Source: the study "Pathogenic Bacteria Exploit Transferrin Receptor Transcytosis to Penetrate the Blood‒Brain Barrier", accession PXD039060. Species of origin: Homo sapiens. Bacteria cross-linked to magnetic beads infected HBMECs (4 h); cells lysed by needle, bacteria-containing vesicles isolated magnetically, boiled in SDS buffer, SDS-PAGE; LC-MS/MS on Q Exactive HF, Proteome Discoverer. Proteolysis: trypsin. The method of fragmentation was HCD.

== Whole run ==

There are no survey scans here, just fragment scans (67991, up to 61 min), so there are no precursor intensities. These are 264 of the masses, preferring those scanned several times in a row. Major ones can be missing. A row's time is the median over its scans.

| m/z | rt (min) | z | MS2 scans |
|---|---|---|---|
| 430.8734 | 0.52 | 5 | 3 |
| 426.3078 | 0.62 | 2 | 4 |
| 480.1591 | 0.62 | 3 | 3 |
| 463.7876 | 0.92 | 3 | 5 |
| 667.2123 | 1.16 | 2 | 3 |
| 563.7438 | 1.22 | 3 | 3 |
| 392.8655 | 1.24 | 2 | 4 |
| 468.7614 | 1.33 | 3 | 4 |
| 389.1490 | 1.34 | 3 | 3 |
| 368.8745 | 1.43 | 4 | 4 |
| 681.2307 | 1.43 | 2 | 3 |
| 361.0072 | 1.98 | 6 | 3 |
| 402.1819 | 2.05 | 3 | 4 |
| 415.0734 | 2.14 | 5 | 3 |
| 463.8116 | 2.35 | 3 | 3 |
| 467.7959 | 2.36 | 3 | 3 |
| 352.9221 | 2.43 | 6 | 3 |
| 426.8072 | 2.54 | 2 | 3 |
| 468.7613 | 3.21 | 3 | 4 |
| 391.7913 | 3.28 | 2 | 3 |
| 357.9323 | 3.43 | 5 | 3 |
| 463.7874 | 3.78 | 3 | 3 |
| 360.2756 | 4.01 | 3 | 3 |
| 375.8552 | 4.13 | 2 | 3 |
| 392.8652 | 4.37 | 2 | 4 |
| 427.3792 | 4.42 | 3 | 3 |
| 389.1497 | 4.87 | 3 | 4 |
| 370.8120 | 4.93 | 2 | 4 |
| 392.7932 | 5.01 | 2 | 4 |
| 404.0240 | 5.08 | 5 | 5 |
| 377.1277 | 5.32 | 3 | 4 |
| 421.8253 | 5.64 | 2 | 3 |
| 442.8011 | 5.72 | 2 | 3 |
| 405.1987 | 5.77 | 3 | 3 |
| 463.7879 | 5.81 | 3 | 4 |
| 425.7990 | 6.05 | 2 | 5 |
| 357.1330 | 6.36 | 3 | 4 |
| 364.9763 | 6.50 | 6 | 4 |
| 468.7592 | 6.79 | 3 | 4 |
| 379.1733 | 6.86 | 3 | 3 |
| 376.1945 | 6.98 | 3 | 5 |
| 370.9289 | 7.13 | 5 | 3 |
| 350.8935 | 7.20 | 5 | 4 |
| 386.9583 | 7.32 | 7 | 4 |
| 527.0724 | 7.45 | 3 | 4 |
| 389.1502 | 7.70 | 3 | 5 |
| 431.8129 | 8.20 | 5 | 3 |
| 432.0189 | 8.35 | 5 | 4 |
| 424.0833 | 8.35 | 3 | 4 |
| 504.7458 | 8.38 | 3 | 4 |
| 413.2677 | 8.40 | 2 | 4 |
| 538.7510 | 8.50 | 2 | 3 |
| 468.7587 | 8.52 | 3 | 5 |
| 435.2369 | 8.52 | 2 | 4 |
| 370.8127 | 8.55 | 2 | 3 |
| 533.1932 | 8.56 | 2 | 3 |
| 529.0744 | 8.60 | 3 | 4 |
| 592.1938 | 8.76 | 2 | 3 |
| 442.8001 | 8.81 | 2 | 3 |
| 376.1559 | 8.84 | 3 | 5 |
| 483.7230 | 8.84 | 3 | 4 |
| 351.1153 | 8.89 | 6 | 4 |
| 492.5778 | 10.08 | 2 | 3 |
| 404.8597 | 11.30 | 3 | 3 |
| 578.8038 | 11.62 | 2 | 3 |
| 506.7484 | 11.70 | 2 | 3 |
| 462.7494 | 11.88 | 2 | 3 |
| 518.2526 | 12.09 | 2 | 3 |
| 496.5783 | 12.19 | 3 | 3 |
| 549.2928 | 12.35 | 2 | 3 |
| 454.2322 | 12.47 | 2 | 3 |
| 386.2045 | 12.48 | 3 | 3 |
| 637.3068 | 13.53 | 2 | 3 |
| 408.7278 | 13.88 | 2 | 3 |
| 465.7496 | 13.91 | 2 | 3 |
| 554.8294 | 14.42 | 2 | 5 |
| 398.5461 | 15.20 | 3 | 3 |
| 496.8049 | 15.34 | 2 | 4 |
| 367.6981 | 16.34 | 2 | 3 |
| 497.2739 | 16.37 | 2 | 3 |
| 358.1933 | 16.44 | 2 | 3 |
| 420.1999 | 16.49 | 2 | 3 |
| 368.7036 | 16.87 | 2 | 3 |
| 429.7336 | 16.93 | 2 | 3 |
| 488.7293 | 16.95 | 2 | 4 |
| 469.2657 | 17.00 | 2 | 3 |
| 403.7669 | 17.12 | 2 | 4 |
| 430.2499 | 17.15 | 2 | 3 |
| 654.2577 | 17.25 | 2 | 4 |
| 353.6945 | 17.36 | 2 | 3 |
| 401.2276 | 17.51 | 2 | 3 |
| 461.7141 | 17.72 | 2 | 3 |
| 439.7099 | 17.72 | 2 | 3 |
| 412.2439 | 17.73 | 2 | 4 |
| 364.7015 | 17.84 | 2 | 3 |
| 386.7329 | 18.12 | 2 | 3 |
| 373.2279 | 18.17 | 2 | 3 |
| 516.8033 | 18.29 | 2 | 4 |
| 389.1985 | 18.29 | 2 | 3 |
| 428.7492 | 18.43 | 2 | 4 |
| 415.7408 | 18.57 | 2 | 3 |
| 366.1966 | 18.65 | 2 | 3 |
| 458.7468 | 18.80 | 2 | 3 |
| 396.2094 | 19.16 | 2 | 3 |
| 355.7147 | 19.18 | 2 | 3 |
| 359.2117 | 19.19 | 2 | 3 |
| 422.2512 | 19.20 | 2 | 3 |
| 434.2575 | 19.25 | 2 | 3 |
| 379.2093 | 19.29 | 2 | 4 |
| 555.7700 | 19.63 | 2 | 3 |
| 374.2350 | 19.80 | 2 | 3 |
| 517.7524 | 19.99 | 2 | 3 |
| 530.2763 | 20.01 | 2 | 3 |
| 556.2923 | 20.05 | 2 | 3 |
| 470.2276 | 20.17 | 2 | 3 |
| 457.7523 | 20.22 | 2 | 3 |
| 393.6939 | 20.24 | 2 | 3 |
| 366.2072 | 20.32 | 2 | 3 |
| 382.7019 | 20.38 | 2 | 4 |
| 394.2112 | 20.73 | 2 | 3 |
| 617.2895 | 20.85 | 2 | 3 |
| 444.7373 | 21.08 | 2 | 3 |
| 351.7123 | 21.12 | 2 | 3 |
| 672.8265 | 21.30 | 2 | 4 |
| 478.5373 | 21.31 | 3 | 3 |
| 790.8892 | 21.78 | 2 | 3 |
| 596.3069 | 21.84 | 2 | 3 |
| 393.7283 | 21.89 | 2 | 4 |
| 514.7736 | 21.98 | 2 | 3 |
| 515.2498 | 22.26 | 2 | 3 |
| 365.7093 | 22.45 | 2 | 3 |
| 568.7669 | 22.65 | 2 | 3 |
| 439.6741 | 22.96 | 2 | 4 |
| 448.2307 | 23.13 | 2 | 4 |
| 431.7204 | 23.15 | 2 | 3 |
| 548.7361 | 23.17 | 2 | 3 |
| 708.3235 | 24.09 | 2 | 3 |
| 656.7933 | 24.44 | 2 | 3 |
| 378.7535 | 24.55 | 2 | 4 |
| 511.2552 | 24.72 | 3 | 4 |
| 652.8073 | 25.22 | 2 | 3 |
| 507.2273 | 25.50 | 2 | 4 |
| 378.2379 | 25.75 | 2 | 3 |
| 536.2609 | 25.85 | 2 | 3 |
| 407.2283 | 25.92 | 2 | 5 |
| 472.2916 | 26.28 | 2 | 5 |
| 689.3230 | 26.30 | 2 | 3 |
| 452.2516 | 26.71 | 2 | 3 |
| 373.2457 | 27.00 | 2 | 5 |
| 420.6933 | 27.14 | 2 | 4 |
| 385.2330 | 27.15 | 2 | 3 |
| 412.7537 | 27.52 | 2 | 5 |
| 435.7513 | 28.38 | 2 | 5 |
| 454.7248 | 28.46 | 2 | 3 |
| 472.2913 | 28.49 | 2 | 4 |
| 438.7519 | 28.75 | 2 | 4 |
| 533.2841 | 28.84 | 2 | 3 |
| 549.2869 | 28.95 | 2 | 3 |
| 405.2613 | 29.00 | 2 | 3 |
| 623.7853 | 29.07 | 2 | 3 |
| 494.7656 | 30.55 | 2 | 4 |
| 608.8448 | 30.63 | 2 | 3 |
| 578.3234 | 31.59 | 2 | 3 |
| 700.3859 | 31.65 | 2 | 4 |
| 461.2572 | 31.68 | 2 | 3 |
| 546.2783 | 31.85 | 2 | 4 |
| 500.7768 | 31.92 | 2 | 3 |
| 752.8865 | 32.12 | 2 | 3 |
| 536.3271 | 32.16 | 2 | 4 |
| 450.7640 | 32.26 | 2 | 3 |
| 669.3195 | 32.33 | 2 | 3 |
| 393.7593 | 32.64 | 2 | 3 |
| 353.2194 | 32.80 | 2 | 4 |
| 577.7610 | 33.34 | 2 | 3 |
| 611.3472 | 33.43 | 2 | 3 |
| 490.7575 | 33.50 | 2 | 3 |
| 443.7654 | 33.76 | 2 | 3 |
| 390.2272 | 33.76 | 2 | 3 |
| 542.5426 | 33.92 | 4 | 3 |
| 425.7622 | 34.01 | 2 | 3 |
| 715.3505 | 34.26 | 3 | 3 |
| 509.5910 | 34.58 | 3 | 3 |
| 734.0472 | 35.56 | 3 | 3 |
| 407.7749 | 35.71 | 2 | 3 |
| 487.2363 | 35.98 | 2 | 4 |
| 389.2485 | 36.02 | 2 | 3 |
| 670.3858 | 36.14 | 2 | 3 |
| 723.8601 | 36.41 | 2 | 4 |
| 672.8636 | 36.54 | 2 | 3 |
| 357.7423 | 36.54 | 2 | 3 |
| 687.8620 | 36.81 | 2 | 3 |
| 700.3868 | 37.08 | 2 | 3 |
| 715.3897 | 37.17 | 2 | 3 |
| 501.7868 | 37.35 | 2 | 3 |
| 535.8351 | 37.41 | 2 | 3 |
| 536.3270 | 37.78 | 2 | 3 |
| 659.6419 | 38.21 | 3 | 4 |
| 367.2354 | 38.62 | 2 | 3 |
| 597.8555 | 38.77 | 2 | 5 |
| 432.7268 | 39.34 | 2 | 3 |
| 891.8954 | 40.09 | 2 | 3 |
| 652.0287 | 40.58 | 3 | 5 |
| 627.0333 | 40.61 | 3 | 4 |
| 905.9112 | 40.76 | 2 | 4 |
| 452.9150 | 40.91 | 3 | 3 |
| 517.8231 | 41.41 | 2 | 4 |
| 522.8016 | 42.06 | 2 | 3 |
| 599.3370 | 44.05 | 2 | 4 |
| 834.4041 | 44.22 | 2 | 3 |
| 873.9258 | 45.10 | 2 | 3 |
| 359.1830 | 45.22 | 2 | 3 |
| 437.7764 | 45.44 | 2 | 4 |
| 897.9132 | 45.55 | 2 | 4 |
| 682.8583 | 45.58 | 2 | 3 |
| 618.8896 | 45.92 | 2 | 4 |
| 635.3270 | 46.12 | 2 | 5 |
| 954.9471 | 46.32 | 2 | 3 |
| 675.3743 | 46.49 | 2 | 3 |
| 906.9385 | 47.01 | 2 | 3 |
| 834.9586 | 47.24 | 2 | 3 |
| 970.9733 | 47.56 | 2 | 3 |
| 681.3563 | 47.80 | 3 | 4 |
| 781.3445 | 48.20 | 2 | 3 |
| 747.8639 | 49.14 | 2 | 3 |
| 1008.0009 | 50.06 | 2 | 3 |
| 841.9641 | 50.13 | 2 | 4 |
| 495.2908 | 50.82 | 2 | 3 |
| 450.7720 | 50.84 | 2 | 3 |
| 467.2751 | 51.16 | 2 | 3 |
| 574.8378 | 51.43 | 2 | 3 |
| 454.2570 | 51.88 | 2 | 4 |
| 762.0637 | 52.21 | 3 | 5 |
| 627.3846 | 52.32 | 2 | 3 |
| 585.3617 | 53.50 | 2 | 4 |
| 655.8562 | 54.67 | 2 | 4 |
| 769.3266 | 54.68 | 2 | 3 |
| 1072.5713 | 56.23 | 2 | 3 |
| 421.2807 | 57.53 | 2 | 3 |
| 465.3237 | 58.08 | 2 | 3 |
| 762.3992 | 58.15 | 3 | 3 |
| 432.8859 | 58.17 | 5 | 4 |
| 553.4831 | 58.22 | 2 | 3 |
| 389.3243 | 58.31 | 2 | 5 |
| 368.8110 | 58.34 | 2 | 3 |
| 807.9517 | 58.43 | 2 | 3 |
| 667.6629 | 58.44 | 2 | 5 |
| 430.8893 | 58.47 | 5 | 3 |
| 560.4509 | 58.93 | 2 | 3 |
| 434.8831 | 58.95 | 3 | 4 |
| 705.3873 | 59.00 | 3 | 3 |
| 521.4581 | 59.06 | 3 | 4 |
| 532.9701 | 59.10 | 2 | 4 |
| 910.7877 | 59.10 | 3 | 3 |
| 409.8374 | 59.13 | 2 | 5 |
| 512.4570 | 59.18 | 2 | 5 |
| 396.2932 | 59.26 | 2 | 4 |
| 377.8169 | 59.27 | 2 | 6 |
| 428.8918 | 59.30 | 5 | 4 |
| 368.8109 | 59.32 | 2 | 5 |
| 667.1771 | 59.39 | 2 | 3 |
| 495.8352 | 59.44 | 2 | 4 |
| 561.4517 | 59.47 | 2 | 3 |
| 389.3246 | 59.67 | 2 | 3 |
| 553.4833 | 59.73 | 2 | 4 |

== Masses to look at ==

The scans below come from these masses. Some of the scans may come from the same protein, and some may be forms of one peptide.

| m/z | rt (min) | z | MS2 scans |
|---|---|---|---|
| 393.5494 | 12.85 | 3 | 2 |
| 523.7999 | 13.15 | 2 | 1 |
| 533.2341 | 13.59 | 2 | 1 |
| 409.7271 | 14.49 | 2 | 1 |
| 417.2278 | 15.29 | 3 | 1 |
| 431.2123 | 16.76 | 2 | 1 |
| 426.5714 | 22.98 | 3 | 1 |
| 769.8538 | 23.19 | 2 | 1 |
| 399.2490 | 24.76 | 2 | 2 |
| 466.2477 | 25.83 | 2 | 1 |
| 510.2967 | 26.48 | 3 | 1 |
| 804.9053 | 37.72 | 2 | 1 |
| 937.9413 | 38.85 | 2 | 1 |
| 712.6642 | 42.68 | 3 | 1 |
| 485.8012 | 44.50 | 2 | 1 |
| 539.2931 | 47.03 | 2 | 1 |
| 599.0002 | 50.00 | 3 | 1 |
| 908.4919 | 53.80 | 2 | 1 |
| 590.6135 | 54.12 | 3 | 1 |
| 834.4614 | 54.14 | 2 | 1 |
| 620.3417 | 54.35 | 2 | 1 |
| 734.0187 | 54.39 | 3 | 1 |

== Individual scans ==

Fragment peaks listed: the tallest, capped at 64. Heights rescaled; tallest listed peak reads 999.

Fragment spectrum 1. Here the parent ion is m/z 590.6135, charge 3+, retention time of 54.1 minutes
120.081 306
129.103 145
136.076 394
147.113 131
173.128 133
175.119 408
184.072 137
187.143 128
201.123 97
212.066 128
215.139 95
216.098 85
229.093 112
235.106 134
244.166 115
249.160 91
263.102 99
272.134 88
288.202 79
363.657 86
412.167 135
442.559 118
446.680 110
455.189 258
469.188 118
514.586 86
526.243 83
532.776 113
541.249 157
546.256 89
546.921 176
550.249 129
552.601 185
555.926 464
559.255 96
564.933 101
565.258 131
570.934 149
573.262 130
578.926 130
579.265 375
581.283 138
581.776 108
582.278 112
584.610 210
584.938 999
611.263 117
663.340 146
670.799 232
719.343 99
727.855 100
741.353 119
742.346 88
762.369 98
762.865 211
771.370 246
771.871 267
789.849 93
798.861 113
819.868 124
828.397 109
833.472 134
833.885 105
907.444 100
Sequences that fit: unidentified

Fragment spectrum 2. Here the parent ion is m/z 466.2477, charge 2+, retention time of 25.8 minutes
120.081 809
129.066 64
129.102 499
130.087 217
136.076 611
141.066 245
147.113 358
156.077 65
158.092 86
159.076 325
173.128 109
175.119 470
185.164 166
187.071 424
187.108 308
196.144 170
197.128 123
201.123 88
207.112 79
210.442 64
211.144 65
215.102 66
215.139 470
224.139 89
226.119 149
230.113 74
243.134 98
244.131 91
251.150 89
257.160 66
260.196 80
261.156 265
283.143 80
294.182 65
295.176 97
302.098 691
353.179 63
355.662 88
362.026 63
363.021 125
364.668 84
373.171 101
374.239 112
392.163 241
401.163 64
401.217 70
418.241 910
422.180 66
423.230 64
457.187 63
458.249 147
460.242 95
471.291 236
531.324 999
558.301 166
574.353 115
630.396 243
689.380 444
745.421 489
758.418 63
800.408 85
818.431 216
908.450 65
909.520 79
Sequences that fit: {"GEDVLGSVR": 0.99}
Protein: Methionine--tRNA ligase, cytoplasmic (MARS1, P56192)
Peak identities: 158.092 is y1-NH3; 159.076 is a2; 175.119 is y1; 187.071 is b2; 226.119 is int. GSV-H2O; 244.131 is int. GSV; 257.160 is y2-NH3; 302.098 is b3; 373.171 is a4; 401.163 is b4; 401.217 is y4-NH3; 418.241 is y4; 531.324 is y5; 630.396 is y6; 745.421 is y7

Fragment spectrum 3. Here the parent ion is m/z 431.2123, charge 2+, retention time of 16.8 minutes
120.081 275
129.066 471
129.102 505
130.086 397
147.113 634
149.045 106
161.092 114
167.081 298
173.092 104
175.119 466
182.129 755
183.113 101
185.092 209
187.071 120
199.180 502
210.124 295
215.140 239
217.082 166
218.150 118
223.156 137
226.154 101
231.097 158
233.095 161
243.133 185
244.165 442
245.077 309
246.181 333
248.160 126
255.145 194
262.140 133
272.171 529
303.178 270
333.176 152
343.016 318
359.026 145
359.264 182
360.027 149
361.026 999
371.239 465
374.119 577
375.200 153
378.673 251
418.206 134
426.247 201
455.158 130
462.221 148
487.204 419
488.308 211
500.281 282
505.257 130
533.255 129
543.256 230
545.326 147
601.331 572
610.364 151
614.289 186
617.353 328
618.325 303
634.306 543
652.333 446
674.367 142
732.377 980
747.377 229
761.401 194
Sequences that fit: {"EDEELVK": 0.90, "EMTEVPR": 0.05}
Different peptides fit this precursor.
Protein: ATP-binding cassette sub-family C member 2 (ABCC2, Q92887)
Peak identities (top candidate): 129.102 is y1-H2O; 130.086 is y1-NH3; 147.113 is y1; 217.082 is a2; 245.077 is b2; 246.181 is y2; 359.264 is y3; 374.119 is b3; 487.204 is int. DEEL; 488.308 is y4; 617.353 is y5; 732.377 is y6

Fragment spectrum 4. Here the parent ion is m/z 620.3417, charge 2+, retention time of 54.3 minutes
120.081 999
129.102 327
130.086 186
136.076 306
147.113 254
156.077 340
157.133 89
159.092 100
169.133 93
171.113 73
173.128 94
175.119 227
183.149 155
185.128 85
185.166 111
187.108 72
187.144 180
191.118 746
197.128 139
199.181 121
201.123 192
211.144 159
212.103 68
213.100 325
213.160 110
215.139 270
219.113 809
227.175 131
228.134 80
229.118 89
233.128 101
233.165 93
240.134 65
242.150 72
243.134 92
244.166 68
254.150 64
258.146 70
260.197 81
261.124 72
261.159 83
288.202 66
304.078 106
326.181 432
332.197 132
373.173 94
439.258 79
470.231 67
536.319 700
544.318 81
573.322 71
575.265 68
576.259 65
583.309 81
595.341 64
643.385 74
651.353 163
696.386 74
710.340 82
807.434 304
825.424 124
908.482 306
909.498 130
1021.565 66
Sequences that fit: {"AFLTGVDPILGH": 0.99}
Protein: Integrator complex subunit 5 (INTS5, Q6P9B9)
Peak identities: 120.081 is F immonium; 156.077 is y1; 171.113 is int. LG; 183.149 is int. PI-CO; 187.144 is int. LT-CO; 191.118 is a2; 197.128 is int. LT-H2O; 199.181 is int. IL-CO; 211.144 is int. PI; 213.100 is y2; 215.139 is int. LT; 219.113 is b2; 227.175 is int. IL; 233.165 is int. FL-CO; 240.134 is int. TGV-H2O; 258.146 is int. TGV; 261.159 is int. FL; 326.181 is y3; 332.197 is b3; 373.173 is int. TGVD; 439.258 is int. DPIL; 536.319 is y5; 651.353 is y6; 807.434 is y8; 908.482 is y9; 1021.565 is y10

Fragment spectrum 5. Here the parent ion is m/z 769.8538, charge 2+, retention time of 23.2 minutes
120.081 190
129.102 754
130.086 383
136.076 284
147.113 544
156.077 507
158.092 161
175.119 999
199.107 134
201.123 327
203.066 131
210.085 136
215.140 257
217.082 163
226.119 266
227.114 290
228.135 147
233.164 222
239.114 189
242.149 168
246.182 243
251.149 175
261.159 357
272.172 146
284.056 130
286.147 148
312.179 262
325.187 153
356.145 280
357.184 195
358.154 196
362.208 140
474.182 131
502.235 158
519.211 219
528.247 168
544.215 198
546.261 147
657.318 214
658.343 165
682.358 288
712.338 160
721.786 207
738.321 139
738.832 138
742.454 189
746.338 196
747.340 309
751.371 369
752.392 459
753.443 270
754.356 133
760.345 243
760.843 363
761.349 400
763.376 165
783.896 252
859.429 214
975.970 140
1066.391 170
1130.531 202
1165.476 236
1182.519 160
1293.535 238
Sequences that fit: {"DIQENDEEAVQVK with a sodium ion in place of a proton (+21.982 Da) (unlocalised)": 0.90}
Protein: 26S proteasome non-ATPase regulatory subunit 11 (PSMD11, O00231)
Peak identities: 129.102 is y1-H2O; 130.086 is y1-NH3; 147.113 is y1; 201.123 is a2; 246.182 is y2; 357.184 is b3; 712.338 is y12(2+); 760.843 is parent-H2O(2+); 761.349 is parent-NH3(2+); 1066.391 is b9; 1165.476 is b10; 1182.519 is y10; 1293.535 is b11

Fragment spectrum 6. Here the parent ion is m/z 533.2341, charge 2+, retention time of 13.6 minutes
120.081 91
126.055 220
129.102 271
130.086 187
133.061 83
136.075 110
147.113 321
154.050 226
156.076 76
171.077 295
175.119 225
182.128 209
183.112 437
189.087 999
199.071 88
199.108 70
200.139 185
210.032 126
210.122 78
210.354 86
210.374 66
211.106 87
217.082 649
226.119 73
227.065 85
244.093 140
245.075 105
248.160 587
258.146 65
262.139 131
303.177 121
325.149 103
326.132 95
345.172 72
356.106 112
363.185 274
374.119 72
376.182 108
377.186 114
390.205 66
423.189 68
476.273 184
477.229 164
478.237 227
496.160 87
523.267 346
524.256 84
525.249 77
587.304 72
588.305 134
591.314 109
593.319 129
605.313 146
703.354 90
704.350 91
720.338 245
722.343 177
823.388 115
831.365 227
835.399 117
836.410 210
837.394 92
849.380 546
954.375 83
Sequences that fit: {"SEEDELDTK": 0.99}
Protein: Astrocytic phosphoprotein PEA-15 (PEA15, Q15121)
Peak identities: 129.102 is y1-H2O; 130.086 is y1-NH3; 147.113 is y1; 189.087 is a2; 199.071 is b2-H2O; 217.082 is b2; 227.065 is int. ED-H2O; 245.075 is int. ED; 248.160 is y2; 345.172 is y3-H2O; 356.106 is int. EED-H2O; 363.185 is y3; 374.119 is int. EED; 476.273 is y4; 587.304 is y5-H2O; 605.313 is y5; 720.338 is y6; 831.365 is y7-H2O; 849.380 is y7

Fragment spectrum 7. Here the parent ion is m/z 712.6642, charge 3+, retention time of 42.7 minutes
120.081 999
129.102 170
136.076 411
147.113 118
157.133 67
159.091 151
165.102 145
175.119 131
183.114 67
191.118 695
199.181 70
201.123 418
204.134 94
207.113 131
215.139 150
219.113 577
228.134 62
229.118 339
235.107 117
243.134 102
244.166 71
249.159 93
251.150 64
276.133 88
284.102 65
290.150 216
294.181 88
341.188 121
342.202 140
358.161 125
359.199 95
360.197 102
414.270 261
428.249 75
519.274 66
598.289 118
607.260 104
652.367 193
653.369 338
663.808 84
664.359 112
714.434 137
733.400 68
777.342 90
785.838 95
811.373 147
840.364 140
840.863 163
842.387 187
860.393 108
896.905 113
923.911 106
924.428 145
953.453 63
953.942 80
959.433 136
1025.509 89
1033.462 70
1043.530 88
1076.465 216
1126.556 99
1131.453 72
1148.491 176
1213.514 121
Sequences that fit: {"AFAYLEDLHSEFDEQHGK": 0.99}
Protein: Vesicle-trafficking protein SEC22b (SEC22B, O75396)
Peak identities: 120.081 is F immonium; 129.102 is y1-H2O; 136.076 is Y immonium; 147.113 is y1; 191.118 is a2; 201.123 is int. DL-CO; 204.134 is y2; 207.113 is int. AY-CO; 215.139 is int. LE-CO; 219.113 is b2; 229.118 is int. DL; 235.107 is int. AY; 243.134 is int. LE; 251.150 is int. LH; 290.150 is b3; 341.188 is y3; 358.161 is int. LED; 598.289 is y5; 607.260 is y10(2+); 663.808 is y11(2+); 777.342 is y13-NH3(2+); 785.838 is y13(2+); 842.387 is y14(2+); 860.393 is y7; 923.911 is y15(2+); 959.433 is y16(2+); 1076.465 is y9; 1213.514 is y10

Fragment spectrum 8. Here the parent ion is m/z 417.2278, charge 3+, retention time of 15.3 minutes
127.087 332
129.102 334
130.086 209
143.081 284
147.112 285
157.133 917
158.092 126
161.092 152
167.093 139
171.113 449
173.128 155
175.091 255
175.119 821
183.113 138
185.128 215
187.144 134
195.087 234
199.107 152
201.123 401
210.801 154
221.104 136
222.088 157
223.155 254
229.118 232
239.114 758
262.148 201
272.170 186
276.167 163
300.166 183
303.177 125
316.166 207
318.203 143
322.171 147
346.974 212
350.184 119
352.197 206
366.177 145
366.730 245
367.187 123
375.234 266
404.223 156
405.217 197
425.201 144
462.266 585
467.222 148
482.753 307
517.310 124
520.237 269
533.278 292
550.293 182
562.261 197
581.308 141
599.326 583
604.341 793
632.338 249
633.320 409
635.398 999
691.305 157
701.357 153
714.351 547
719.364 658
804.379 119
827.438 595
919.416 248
Sequences that fit: {"ALTHIDHSLSR": 0.99}
Protein: Methionine--tRNA ligase, cytoplasmic (MARS1, P56192)
Peak identities: 157.133 is a2; 158.092 is y1-NH3; 175.119 is y1; 185.128 is b2; 262.148 is y2; 300.166 is y5(2+); 322.171 is y8(3+); 352.197 is int. LTH; 366.177 is int. HID; 375.234 is y3; 462.266 is y4; 467.222 is int. THID; 482.753 is y8(2+); 533.278 is y9(2+); 599.326 is y5; 714.351 is y6; 827.438 is y7

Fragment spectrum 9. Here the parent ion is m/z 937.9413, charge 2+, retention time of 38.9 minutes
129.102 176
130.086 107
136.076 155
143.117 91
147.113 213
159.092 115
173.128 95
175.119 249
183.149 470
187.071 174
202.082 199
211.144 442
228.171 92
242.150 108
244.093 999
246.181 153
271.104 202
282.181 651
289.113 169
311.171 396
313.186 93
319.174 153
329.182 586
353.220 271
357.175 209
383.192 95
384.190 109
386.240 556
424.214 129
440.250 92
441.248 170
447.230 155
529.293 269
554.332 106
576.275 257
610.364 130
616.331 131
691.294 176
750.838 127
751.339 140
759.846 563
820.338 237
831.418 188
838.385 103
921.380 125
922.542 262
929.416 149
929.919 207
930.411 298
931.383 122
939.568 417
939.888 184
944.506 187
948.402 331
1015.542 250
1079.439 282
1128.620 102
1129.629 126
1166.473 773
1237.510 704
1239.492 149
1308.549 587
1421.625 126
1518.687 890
Sequences that fit: {"ADGLPLAASMQEDEQSGR": 0.90}
Protein: Vesicle-trafficking protein SEC22b (SEC22B, O75396)
Peak identities: 175.119 is y1; 183.149 is int. LP-CO; 187.071 is b2; 211.144 is int. LP; 244.093 is b3; 282.181 is int. PLA; 319.174 is y3; 329.182 is a4; 353.220 is int. PLAA; 357.175 is b4; 383.192 is int. DGLP; 440.250 is int. PLAAS; 447.230 is y4; 576.275 is y5; 691.294 is y6; 750.838 is y14-H2O(2+); 751.339 is y14-NH3(2+); 759.846 is y14(2+); 820.338 is y7; 929.416 is parent-NH3(2+); 929.919 is parent-NH3(2+) 13C; 931.383 is y8-NH3; 948.402 is y8; 1079.439 is y9; 1166.473 is y10; 1237.510 is y11; 1308.549 is y12; 1421.625 is y13; 1518.687 is y14

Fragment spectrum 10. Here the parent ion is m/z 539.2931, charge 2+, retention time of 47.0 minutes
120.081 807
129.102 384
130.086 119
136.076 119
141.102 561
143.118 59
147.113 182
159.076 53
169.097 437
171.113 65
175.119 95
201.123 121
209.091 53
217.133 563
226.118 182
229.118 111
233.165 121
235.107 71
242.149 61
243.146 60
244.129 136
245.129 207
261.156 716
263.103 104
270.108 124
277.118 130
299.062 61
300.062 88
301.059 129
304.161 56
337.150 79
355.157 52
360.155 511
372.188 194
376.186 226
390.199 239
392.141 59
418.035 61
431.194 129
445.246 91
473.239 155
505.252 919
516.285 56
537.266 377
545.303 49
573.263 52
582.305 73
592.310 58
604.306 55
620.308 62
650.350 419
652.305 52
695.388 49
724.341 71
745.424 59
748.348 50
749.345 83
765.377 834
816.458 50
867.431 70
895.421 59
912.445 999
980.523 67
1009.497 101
Sequences that fit: {"PGDLLYFPR": 0.65}
Protein: Ribosomal oxygenase 2 (RIOX2, Q8IUF8) (or a close relative), if the peptide is right
Peak identities: 120.081 is F immonium; 136.076 is Y immonium; 175.119 is y1; 270.108 is b3; 582.305 is y4; 695.388 is y5; 980.523 is y8

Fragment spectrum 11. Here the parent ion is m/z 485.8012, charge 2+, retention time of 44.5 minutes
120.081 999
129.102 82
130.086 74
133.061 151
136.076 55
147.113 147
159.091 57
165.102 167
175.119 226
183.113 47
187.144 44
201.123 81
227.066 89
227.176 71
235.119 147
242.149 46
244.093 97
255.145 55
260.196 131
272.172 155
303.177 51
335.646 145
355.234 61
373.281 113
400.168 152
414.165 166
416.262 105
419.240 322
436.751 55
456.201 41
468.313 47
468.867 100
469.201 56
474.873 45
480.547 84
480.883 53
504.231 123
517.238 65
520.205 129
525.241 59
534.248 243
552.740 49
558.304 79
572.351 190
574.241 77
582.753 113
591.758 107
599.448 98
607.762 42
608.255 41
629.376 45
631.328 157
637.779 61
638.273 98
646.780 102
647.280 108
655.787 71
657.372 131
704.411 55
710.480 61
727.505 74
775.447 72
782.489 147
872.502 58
Sequences that fit: {"DQQLLLLK": 0.90}
Protein: Acyl-CoA:lysophosphatidylglycerol acyltransferase 1 (LPGAT1, Q92604)
Peak identities: 129.102 is y1-H2O; 130.086 is y1-NH3; 147.113 is y1; 227.066 is b2-NH3; 244.093 is b2; 260.196 is y2; 373.281 is y3; 599.448 is y5; 710.480 is y6-NH3; 727.505 is y6

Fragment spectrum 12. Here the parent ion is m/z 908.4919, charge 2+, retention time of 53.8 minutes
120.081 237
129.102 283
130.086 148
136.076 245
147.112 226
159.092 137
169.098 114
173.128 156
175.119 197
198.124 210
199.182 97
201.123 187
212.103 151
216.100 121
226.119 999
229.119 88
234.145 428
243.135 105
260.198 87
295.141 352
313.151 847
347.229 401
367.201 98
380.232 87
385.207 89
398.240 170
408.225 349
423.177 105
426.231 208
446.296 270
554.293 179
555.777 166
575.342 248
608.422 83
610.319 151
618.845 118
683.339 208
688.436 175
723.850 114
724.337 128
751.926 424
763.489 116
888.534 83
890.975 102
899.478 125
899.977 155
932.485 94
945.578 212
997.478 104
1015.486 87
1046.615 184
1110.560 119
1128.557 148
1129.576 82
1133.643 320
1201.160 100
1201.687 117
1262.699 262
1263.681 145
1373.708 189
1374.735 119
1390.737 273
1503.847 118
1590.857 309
Sequences that fit: {"PQSIQESTGSIIEVLSK": 0.99}
Protein: Peroxisomal multifunctional enzyme type 2 (HSD17B4, P51659)
Peak identities: 129.102 is y1-H2O; 130.086 is y1-NH3; 147.112 is y1; 173.128 is int. SI-CO; 198.124 is a2; 201.123 is int. SI; 216.100 is int. QS; 226.119 is b2; 229.119 is int. EV; 234.145 is y2; 243.135 is int. IE; 295.141 is b3-H2O; 313.151 is b3; 347.229 is y3; 398.240 is a4; 408.225 is b4-H2O; 426.231 is b4; 446.296 is y4; 554.293 is b5; 575.342 is y5; 683.339 is b6; 688.436 is y6; 888.534 is y8; 899.478 is parent-H2O(2+); 899.977 is parent-NH3(2+); 945.578 is y9; 997.478 is b10-H2O; 1015.486 is b10; 1046.615 is y10; 1110.560 is b11-H2O; 1128.557 is b11; 1133.643 is y11; 1262.699 is y12; 1373.708 is y13-NH3; 1390.737 is y13; 1503.847 is y14; 1590.857 is y15

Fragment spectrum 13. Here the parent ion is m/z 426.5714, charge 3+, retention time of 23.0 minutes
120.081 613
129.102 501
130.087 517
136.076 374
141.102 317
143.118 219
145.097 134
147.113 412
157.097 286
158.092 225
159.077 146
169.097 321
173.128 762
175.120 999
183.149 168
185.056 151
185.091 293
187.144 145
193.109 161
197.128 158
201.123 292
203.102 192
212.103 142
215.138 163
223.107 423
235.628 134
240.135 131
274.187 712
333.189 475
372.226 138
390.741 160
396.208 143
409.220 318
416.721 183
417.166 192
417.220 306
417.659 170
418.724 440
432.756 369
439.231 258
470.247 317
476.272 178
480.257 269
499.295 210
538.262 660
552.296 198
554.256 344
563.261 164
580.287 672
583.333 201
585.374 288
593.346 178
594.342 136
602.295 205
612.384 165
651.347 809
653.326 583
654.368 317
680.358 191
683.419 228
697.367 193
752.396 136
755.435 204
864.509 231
Sequences that fit: {"APSASPLALHASR": 0.99}
Protein: MICAL-like protein 1 (MICALL1, Q8N3F8)
Peak identities: 141.102 is a2; 158.092 is y1-NH3; 169.097 is b2; 175.120 is y1; 235.628 is y4(2+); 333.189 is y3; 409.220 is int. LHAS; 432.756 is y8(2+); 470.247 is y4; 476.272 is y9(2+); 552.296 is b12(2+); 583.333 is y5; 654.368 is y6; 864.509 is y8

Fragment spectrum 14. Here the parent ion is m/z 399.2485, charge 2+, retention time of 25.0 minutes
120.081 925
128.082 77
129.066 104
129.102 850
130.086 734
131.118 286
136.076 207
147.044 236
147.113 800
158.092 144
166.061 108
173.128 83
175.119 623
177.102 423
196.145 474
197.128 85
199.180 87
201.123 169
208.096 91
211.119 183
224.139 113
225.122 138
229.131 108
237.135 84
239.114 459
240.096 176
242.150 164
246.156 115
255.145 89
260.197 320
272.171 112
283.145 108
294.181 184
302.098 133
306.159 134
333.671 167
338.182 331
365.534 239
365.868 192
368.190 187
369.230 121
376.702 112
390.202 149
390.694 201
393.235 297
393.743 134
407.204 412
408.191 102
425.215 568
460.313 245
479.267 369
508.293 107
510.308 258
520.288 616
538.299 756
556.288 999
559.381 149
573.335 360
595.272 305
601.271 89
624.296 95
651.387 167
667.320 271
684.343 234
Sequences that fit: {"HISSLIK": 0.80, "HLSSLIK": 0.05}
Leucine and isoleucine cannot be told apart here.
Protein: 26S proteasome non-ATPase regulatory subunit 11 (PSMD11, O00231) (or a close relative)
Peak identities (top candidate): 129.102 is y1-H2O; 130.086 is y1-NH3; 147.113 is y1; 260.197 is y2; 338.182 is b3; 407.204 is b4-H2O; 425.215 is b4; 460.313 is y4; 510.308 is a5; 520.288 is b5-H2O; 538.299 is b5; 651.387 is b6

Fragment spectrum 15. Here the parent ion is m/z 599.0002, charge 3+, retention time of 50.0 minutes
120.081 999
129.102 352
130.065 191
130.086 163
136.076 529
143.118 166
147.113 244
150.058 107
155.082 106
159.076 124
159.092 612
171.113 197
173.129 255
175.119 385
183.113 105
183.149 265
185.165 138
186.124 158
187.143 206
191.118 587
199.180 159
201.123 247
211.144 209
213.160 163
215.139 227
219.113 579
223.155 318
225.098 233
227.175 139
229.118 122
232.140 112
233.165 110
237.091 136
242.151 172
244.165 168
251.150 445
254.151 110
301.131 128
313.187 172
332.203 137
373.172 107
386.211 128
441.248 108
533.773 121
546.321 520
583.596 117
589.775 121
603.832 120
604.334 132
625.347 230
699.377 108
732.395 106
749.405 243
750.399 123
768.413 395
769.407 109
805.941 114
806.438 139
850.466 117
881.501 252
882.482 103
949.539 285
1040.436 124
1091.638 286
Compared with scan 4, this peptide measures about 555.31 Da heavier. The peaks in common include scan 4's b2 and b3. Shifted by that mass: scan 4's y2 to 768.413 (y7 here), y3 to 881.501 (y8 here), y5 to 1091.638 (y10 here).
Sequences that fit: {"AFLTGVDPILGHQLSAR": 0.90}
Protein: Integrator complex subunit 5 (INTS5, Q6P9B9)
Peak identities: 120.081 is F immonium; 175.119 is y1; 191.118 is a2; 219.113 is b2; 332.203 is b3; 373.172 is int. TGVD; 441.248 is y8(2+); 546.321 is y10(2+); 603.832 is y11(2+); 604.334 is y11(2+) 13C; 732.395 is y14(2+); 750.399 is y7-H2O; 768.413 is y7; 881.501 is y8; 1091.638 is y10

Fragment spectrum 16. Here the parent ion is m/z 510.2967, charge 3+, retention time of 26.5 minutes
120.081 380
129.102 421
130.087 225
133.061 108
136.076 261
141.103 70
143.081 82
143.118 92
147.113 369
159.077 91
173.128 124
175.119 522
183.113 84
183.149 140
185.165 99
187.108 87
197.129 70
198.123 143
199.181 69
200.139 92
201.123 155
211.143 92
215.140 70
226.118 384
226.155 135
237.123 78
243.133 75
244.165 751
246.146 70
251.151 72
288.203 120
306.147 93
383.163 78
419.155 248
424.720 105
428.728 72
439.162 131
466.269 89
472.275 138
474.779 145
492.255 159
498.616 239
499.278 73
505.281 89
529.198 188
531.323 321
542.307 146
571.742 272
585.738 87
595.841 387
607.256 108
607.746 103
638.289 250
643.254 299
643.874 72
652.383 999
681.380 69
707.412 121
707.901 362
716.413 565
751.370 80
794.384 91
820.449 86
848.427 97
Sequences that fit: {"PQLELHLRPQAAR": 0.99}
Protein: Growth/differentiation factor 15 (GDF15, Q99988)
Peak identities: 175.119 is y1; 198.123 is a2; 226.118 is b2; 466.269 is y8-NH3(2+); 474.779 is y8(2+); 531.323 is y9(2+); 542.307 is y5; 595.841 is y10(2+); 643.874 is y11-NH3(2+); 652.383 is y11(2+); 681.380 is y6-NH3; 707.412 is y12-H2O(2+); 707.901 is y12-NH3(2+); 716.413 is y12(2+)

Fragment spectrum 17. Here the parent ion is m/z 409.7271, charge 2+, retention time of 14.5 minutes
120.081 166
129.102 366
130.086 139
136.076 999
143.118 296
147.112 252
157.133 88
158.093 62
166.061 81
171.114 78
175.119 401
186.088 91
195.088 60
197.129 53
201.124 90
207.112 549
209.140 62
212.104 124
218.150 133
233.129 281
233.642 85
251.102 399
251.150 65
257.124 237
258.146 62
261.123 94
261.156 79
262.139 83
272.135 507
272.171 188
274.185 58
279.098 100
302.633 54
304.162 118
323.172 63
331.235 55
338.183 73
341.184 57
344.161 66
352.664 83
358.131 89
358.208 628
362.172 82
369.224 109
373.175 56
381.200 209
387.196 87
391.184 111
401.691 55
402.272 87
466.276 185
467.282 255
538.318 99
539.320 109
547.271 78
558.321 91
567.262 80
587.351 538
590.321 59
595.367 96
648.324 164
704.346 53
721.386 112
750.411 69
Sequences that fit: {"PYTVPNK": 0.99}
Protein: Proteasome subunit beta type-7 (PSMB7, Q99436)
Peak identities: 129.102 is y1-H2O; 130.086 is y1-NH3; 136.076 is Y immonium; 147.112 is y1; 233.129 is a2; 261.123 is b2; 261.156 is y2; 341.184 is y3-NH3; 344.161 is b3-H2O; 358.208 is y3; 362.172 is b3; 558.321 is y5; 721.386 is y6

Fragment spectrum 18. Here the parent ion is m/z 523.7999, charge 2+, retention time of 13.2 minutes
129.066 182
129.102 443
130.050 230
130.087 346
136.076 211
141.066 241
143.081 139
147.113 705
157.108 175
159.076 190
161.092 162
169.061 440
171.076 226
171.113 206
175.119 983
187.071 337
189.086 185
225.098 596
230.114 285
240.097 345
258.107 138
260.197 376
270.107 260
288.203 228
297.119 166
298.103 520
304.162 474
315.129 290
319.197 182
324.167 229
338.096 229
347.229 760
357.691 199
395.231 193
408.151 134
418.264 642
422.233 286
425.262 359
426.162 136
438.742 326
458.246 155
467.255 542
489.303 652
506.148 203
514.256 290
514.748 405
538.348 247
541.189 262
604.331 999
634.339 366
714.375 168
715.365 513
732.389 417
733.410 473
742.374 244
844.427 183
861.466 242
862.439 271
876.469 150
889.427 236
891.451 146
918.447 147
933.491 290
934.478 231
Sequences that fit: {"LGSGGHLHLR": 0.99}
Protein: Growth/differentiation factor 15 (GDF15, Q99988)
Peak identities: 157.108 is y1-H2O; 171.113 is b2; 175.119 is y1; 288.203 is y2; 395.231 is y7(2+); 425.262 is y3; 438.742 is y8(2+); 458.246 is y9-H2O(2+); 467.255 is y9(2+); 538.348 is y4; 876.469 is y8; 933.491 is y9

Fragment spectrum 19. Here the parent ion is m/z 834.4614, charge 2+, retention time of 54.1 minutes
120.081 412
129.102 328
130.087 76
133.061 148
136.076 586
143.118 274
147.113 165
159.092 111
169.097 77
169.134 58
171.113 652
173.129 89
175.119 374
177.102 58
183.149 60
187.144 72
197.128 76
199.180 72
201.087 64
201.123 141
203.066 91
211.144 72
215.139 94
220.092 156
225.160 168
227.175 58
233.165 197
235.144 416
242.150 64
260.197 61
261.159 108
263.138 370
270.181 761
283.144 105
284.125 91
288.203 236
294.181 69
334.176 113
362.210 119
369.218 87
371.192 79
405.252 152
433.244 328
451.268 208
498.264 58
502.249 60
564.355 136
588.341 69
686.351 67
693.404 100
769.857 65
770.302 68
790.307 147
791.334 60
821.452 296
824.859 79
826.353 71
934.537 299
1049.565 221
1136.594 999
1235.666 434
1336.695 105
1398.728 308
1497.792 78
Sequences that fit: {"AVVYVSDIQELYIR": 0.90}
Protein: Nuclear pore membrane glycoprotein 210 (NUP210, Q8TEM1)
Peak identities: 136.076 is Y immonium; 143.118 is a2; 171.113 is b2; 175.119 is y1; 203.066 is int. SD; 235.144 is int. VY-CO; 242.150 is int. IQ; 263.138 is int. VY; 270.181 is b3; 288.203 is y2; 362.210 is int. VVY; 371.192 is int. IQE; 405.252 is a4; 433.244 is b4; 451.268 is y3; 564.355 is y4; 821.452 is y6; 934.537 is y7; 1049.565 is y8; 1136.594 is y9; 1235.666 is y10; 1398.728 is y11; 1497.792 is y12

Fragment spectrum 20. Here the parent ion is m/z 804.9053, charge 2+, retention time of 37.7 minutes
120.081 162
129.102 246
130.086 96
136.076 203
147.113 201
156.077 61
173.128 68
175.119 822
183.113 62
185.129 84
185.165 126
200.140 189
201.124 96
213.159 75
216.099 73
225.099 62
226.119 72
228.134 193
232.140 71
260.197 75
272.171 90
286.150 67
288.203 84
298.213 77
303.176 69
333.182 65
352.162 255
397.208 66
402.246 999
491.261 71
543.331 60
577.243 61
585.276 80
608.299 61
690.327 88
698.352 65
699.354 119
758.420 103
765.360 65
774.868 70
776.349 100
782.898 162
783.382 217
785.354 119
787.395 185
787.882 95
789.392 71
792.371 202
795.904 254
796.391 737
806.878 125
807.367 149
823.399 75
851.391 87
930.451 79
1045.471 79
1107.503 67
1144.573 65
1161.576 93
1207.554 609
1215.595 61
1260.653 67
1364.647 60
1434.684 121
Sequences that fit: no peptide assigned

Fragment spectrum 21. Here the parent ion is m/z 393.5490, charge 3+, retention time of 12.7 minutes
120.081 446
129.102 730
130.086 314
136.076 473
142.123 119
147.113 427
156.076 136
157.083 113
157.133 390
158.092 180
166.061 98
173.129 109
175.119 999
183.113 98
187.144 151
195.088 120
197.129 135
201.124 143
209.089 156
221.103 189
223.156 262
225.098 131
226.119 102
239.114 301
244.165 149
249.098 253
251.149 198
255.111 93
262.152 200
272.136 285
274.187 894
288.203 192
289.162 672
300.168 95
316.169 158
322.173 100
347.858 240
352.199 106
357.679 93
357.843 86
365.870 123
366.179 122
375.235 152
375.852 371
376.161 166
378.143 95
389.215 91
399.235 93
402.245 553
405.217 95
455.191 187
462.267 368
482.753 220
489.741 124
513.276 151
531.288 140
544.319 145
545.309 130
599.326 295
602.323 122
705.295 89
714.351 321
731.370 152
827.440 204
Relative to scan 8, this peptide measures about 71.04 Da lighter. Recurring here: that scan's y3, y4, y5, y5(2+), y6, y7, y8(2+) and y8(3+).
Sequences that fit: {"LTHIDHSLSR": 0.99}
Protein: Methionine--tRNA ligase, cytoplasmic (MARS1, P56192)
Peak identities: 158.092 is y1-NH3; 175.119 is y1; 187.144 is a2; 197.129 is b2-H2O; 262.152 is y2; 300.168 is y5(2+); 322.173 is y8(3+); 352.199 is b3; 357.679 is y6(2+); 366.179 is int. HID; 375.235 is y3; 405.217 is y7-H2O(2+); 462.267 is y4; 482.753 is y8(2+); 599.326 is y5; 714.351 is y6; 827.440 is y7

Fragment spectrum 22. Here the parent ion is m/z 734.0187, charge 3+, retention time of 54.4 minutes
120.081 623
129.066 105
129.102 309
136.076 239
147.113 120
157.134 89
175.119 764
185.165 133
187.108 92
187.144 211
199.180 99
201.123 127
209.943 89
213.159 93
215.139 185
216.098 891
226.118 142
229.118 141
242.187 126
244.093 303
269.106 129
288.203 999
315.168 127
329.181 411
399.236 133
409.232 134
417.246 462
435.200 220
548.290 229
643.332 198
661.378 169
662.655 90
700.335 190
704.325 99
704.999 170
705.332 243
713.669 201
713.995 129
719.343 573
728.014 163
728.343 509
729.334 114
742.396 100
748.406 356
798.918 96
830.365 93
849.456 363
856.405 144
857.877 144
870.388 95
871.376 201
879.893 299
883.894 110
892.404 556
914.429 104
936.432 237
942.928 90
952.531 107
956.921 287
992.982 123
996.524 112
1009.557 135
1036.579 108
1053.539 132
Sequences that fit: {"TNLIVNYLPQNMTQDELR + a calcium ion in place of two protons (+37.947 Da) (site open)": 0.30}
Protein: ELAV-like protein 1 (ELAVL1, Q15717), if the peptide is right
Peak identities: 136.076 is Y immonium; 175.119 is y1; 216.098 is b2; 288.203 is y2; 329.181 is b3; 399.236 is y3-H2O; 417.246 is y3; 700.335 is y17(3+); 728.014 is parent-H2O(3+); 728.343 is parent-NH3(3+); 830.365 is y13(2+); 871.376 is y14-NH3(2+); 879.893 is y14(2+); 936.432 is y15(2+); 992.982 is y16(2+)

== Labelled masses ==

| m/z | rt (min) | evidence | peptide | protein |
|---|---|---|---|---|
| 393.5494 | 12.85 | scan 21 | LTHIDHSLSR | MARS1 |
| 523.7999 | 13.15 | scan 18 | LGSGGHLHLR | GDF15 |
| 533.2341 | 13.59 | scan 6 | SEEDELDTK | PEA15 |
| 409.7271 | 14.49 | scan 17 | PYTVPNK | PSMB7 |
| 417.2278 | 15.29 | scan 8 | ALTHIDHSLSR | MARS1 |
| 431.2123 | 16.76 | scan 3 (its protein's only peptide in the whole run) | EDEELVK | ABCC2 (rests on one peptide) |
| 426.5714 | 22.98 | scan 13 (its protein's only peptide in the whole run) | APSASPLALHASR | MICALL1 (rests on one peptide) |
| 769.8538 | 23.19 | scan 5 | DIQENDEEAVQVK with a sodium ion in place of a proton (+21.982 Da) (unlocalised) | PSMD11 |
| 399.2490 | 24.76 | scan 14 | HISSLIK (I or L uncertain) | PSMD11 (or a close relative) |
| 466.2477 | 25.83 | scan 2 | GEDVLGSVR | MARS1 |
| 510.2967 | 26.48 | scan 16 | PQLELHLRPQAAR | GDF15 |
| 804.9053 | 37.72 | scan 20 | unlabelled | - |
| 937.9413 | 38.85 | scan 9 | ADGLPLAASMQEDEQSGR | SEC22B |
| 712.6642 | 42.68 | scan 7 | AFAYLEDLHSEFDEQHGK | SEC22B |
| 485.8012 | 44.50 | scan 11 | DQQLLLLK | LPGAT1 |
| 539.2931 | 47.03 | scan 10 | PGDLLYFPR (uncertain) | RIOX2 (or a close relative), if the peptide is right |
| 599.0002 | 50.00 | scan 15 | AFLTGVDPILGHQLSAR | INTS5 |
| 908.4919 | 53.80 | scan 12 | PQSIQESTGSIIEVLSK | HSD17B4 |
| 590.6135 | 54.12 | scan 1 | unlabelled | - |
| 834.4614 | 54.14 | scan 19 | AVVYVSDIQELYIR | NUP210 |
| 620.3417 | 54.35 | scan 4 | AFLTGVDPILGH | INTS5 |
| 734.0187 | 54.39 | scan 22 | TNLIVNYLPQNMTQDELR, carrying a calcium ion in place of two protons (+37.947 Da) at an undetermined site (only a guess) | ELAVL1, if the peptide is right |

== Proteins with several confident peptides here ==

- Scans 2, 8 and 21: 3 peptides of Methionine--tRNA ligase, cytoplasmic (MARS1, P56192). These scans cover residues 110-118 and 120-130 of its 900 residues.
- Scans 4 and 15: 2 peptides of Integrator complex subunit 5 (INTS5, Q6P9B9). These scans cover residues 37-53 of its 1019 residues.
- Scans 5 and 14: 2 peptides of 26S proteasome non-ATPase regulatory subunit 11 (PSMD11, O00231). These scans cover residues 34-46 and 349-355 of its 422 residues. 1 of the peptides could also come from a close relative.
- Scans 7 and 9: 2 peptides of Vesicle-trafficking protein SEC22b (SEC22B, O75396). These scans cover residues 11-28 and 84-101 of its 215 residues.
- Scans 16 and 18: 2 peptides of Growth/differentiation factor 15 (GDF15, Q99988). These scans cover residues 95-104 and 178-190 of its 308 residues.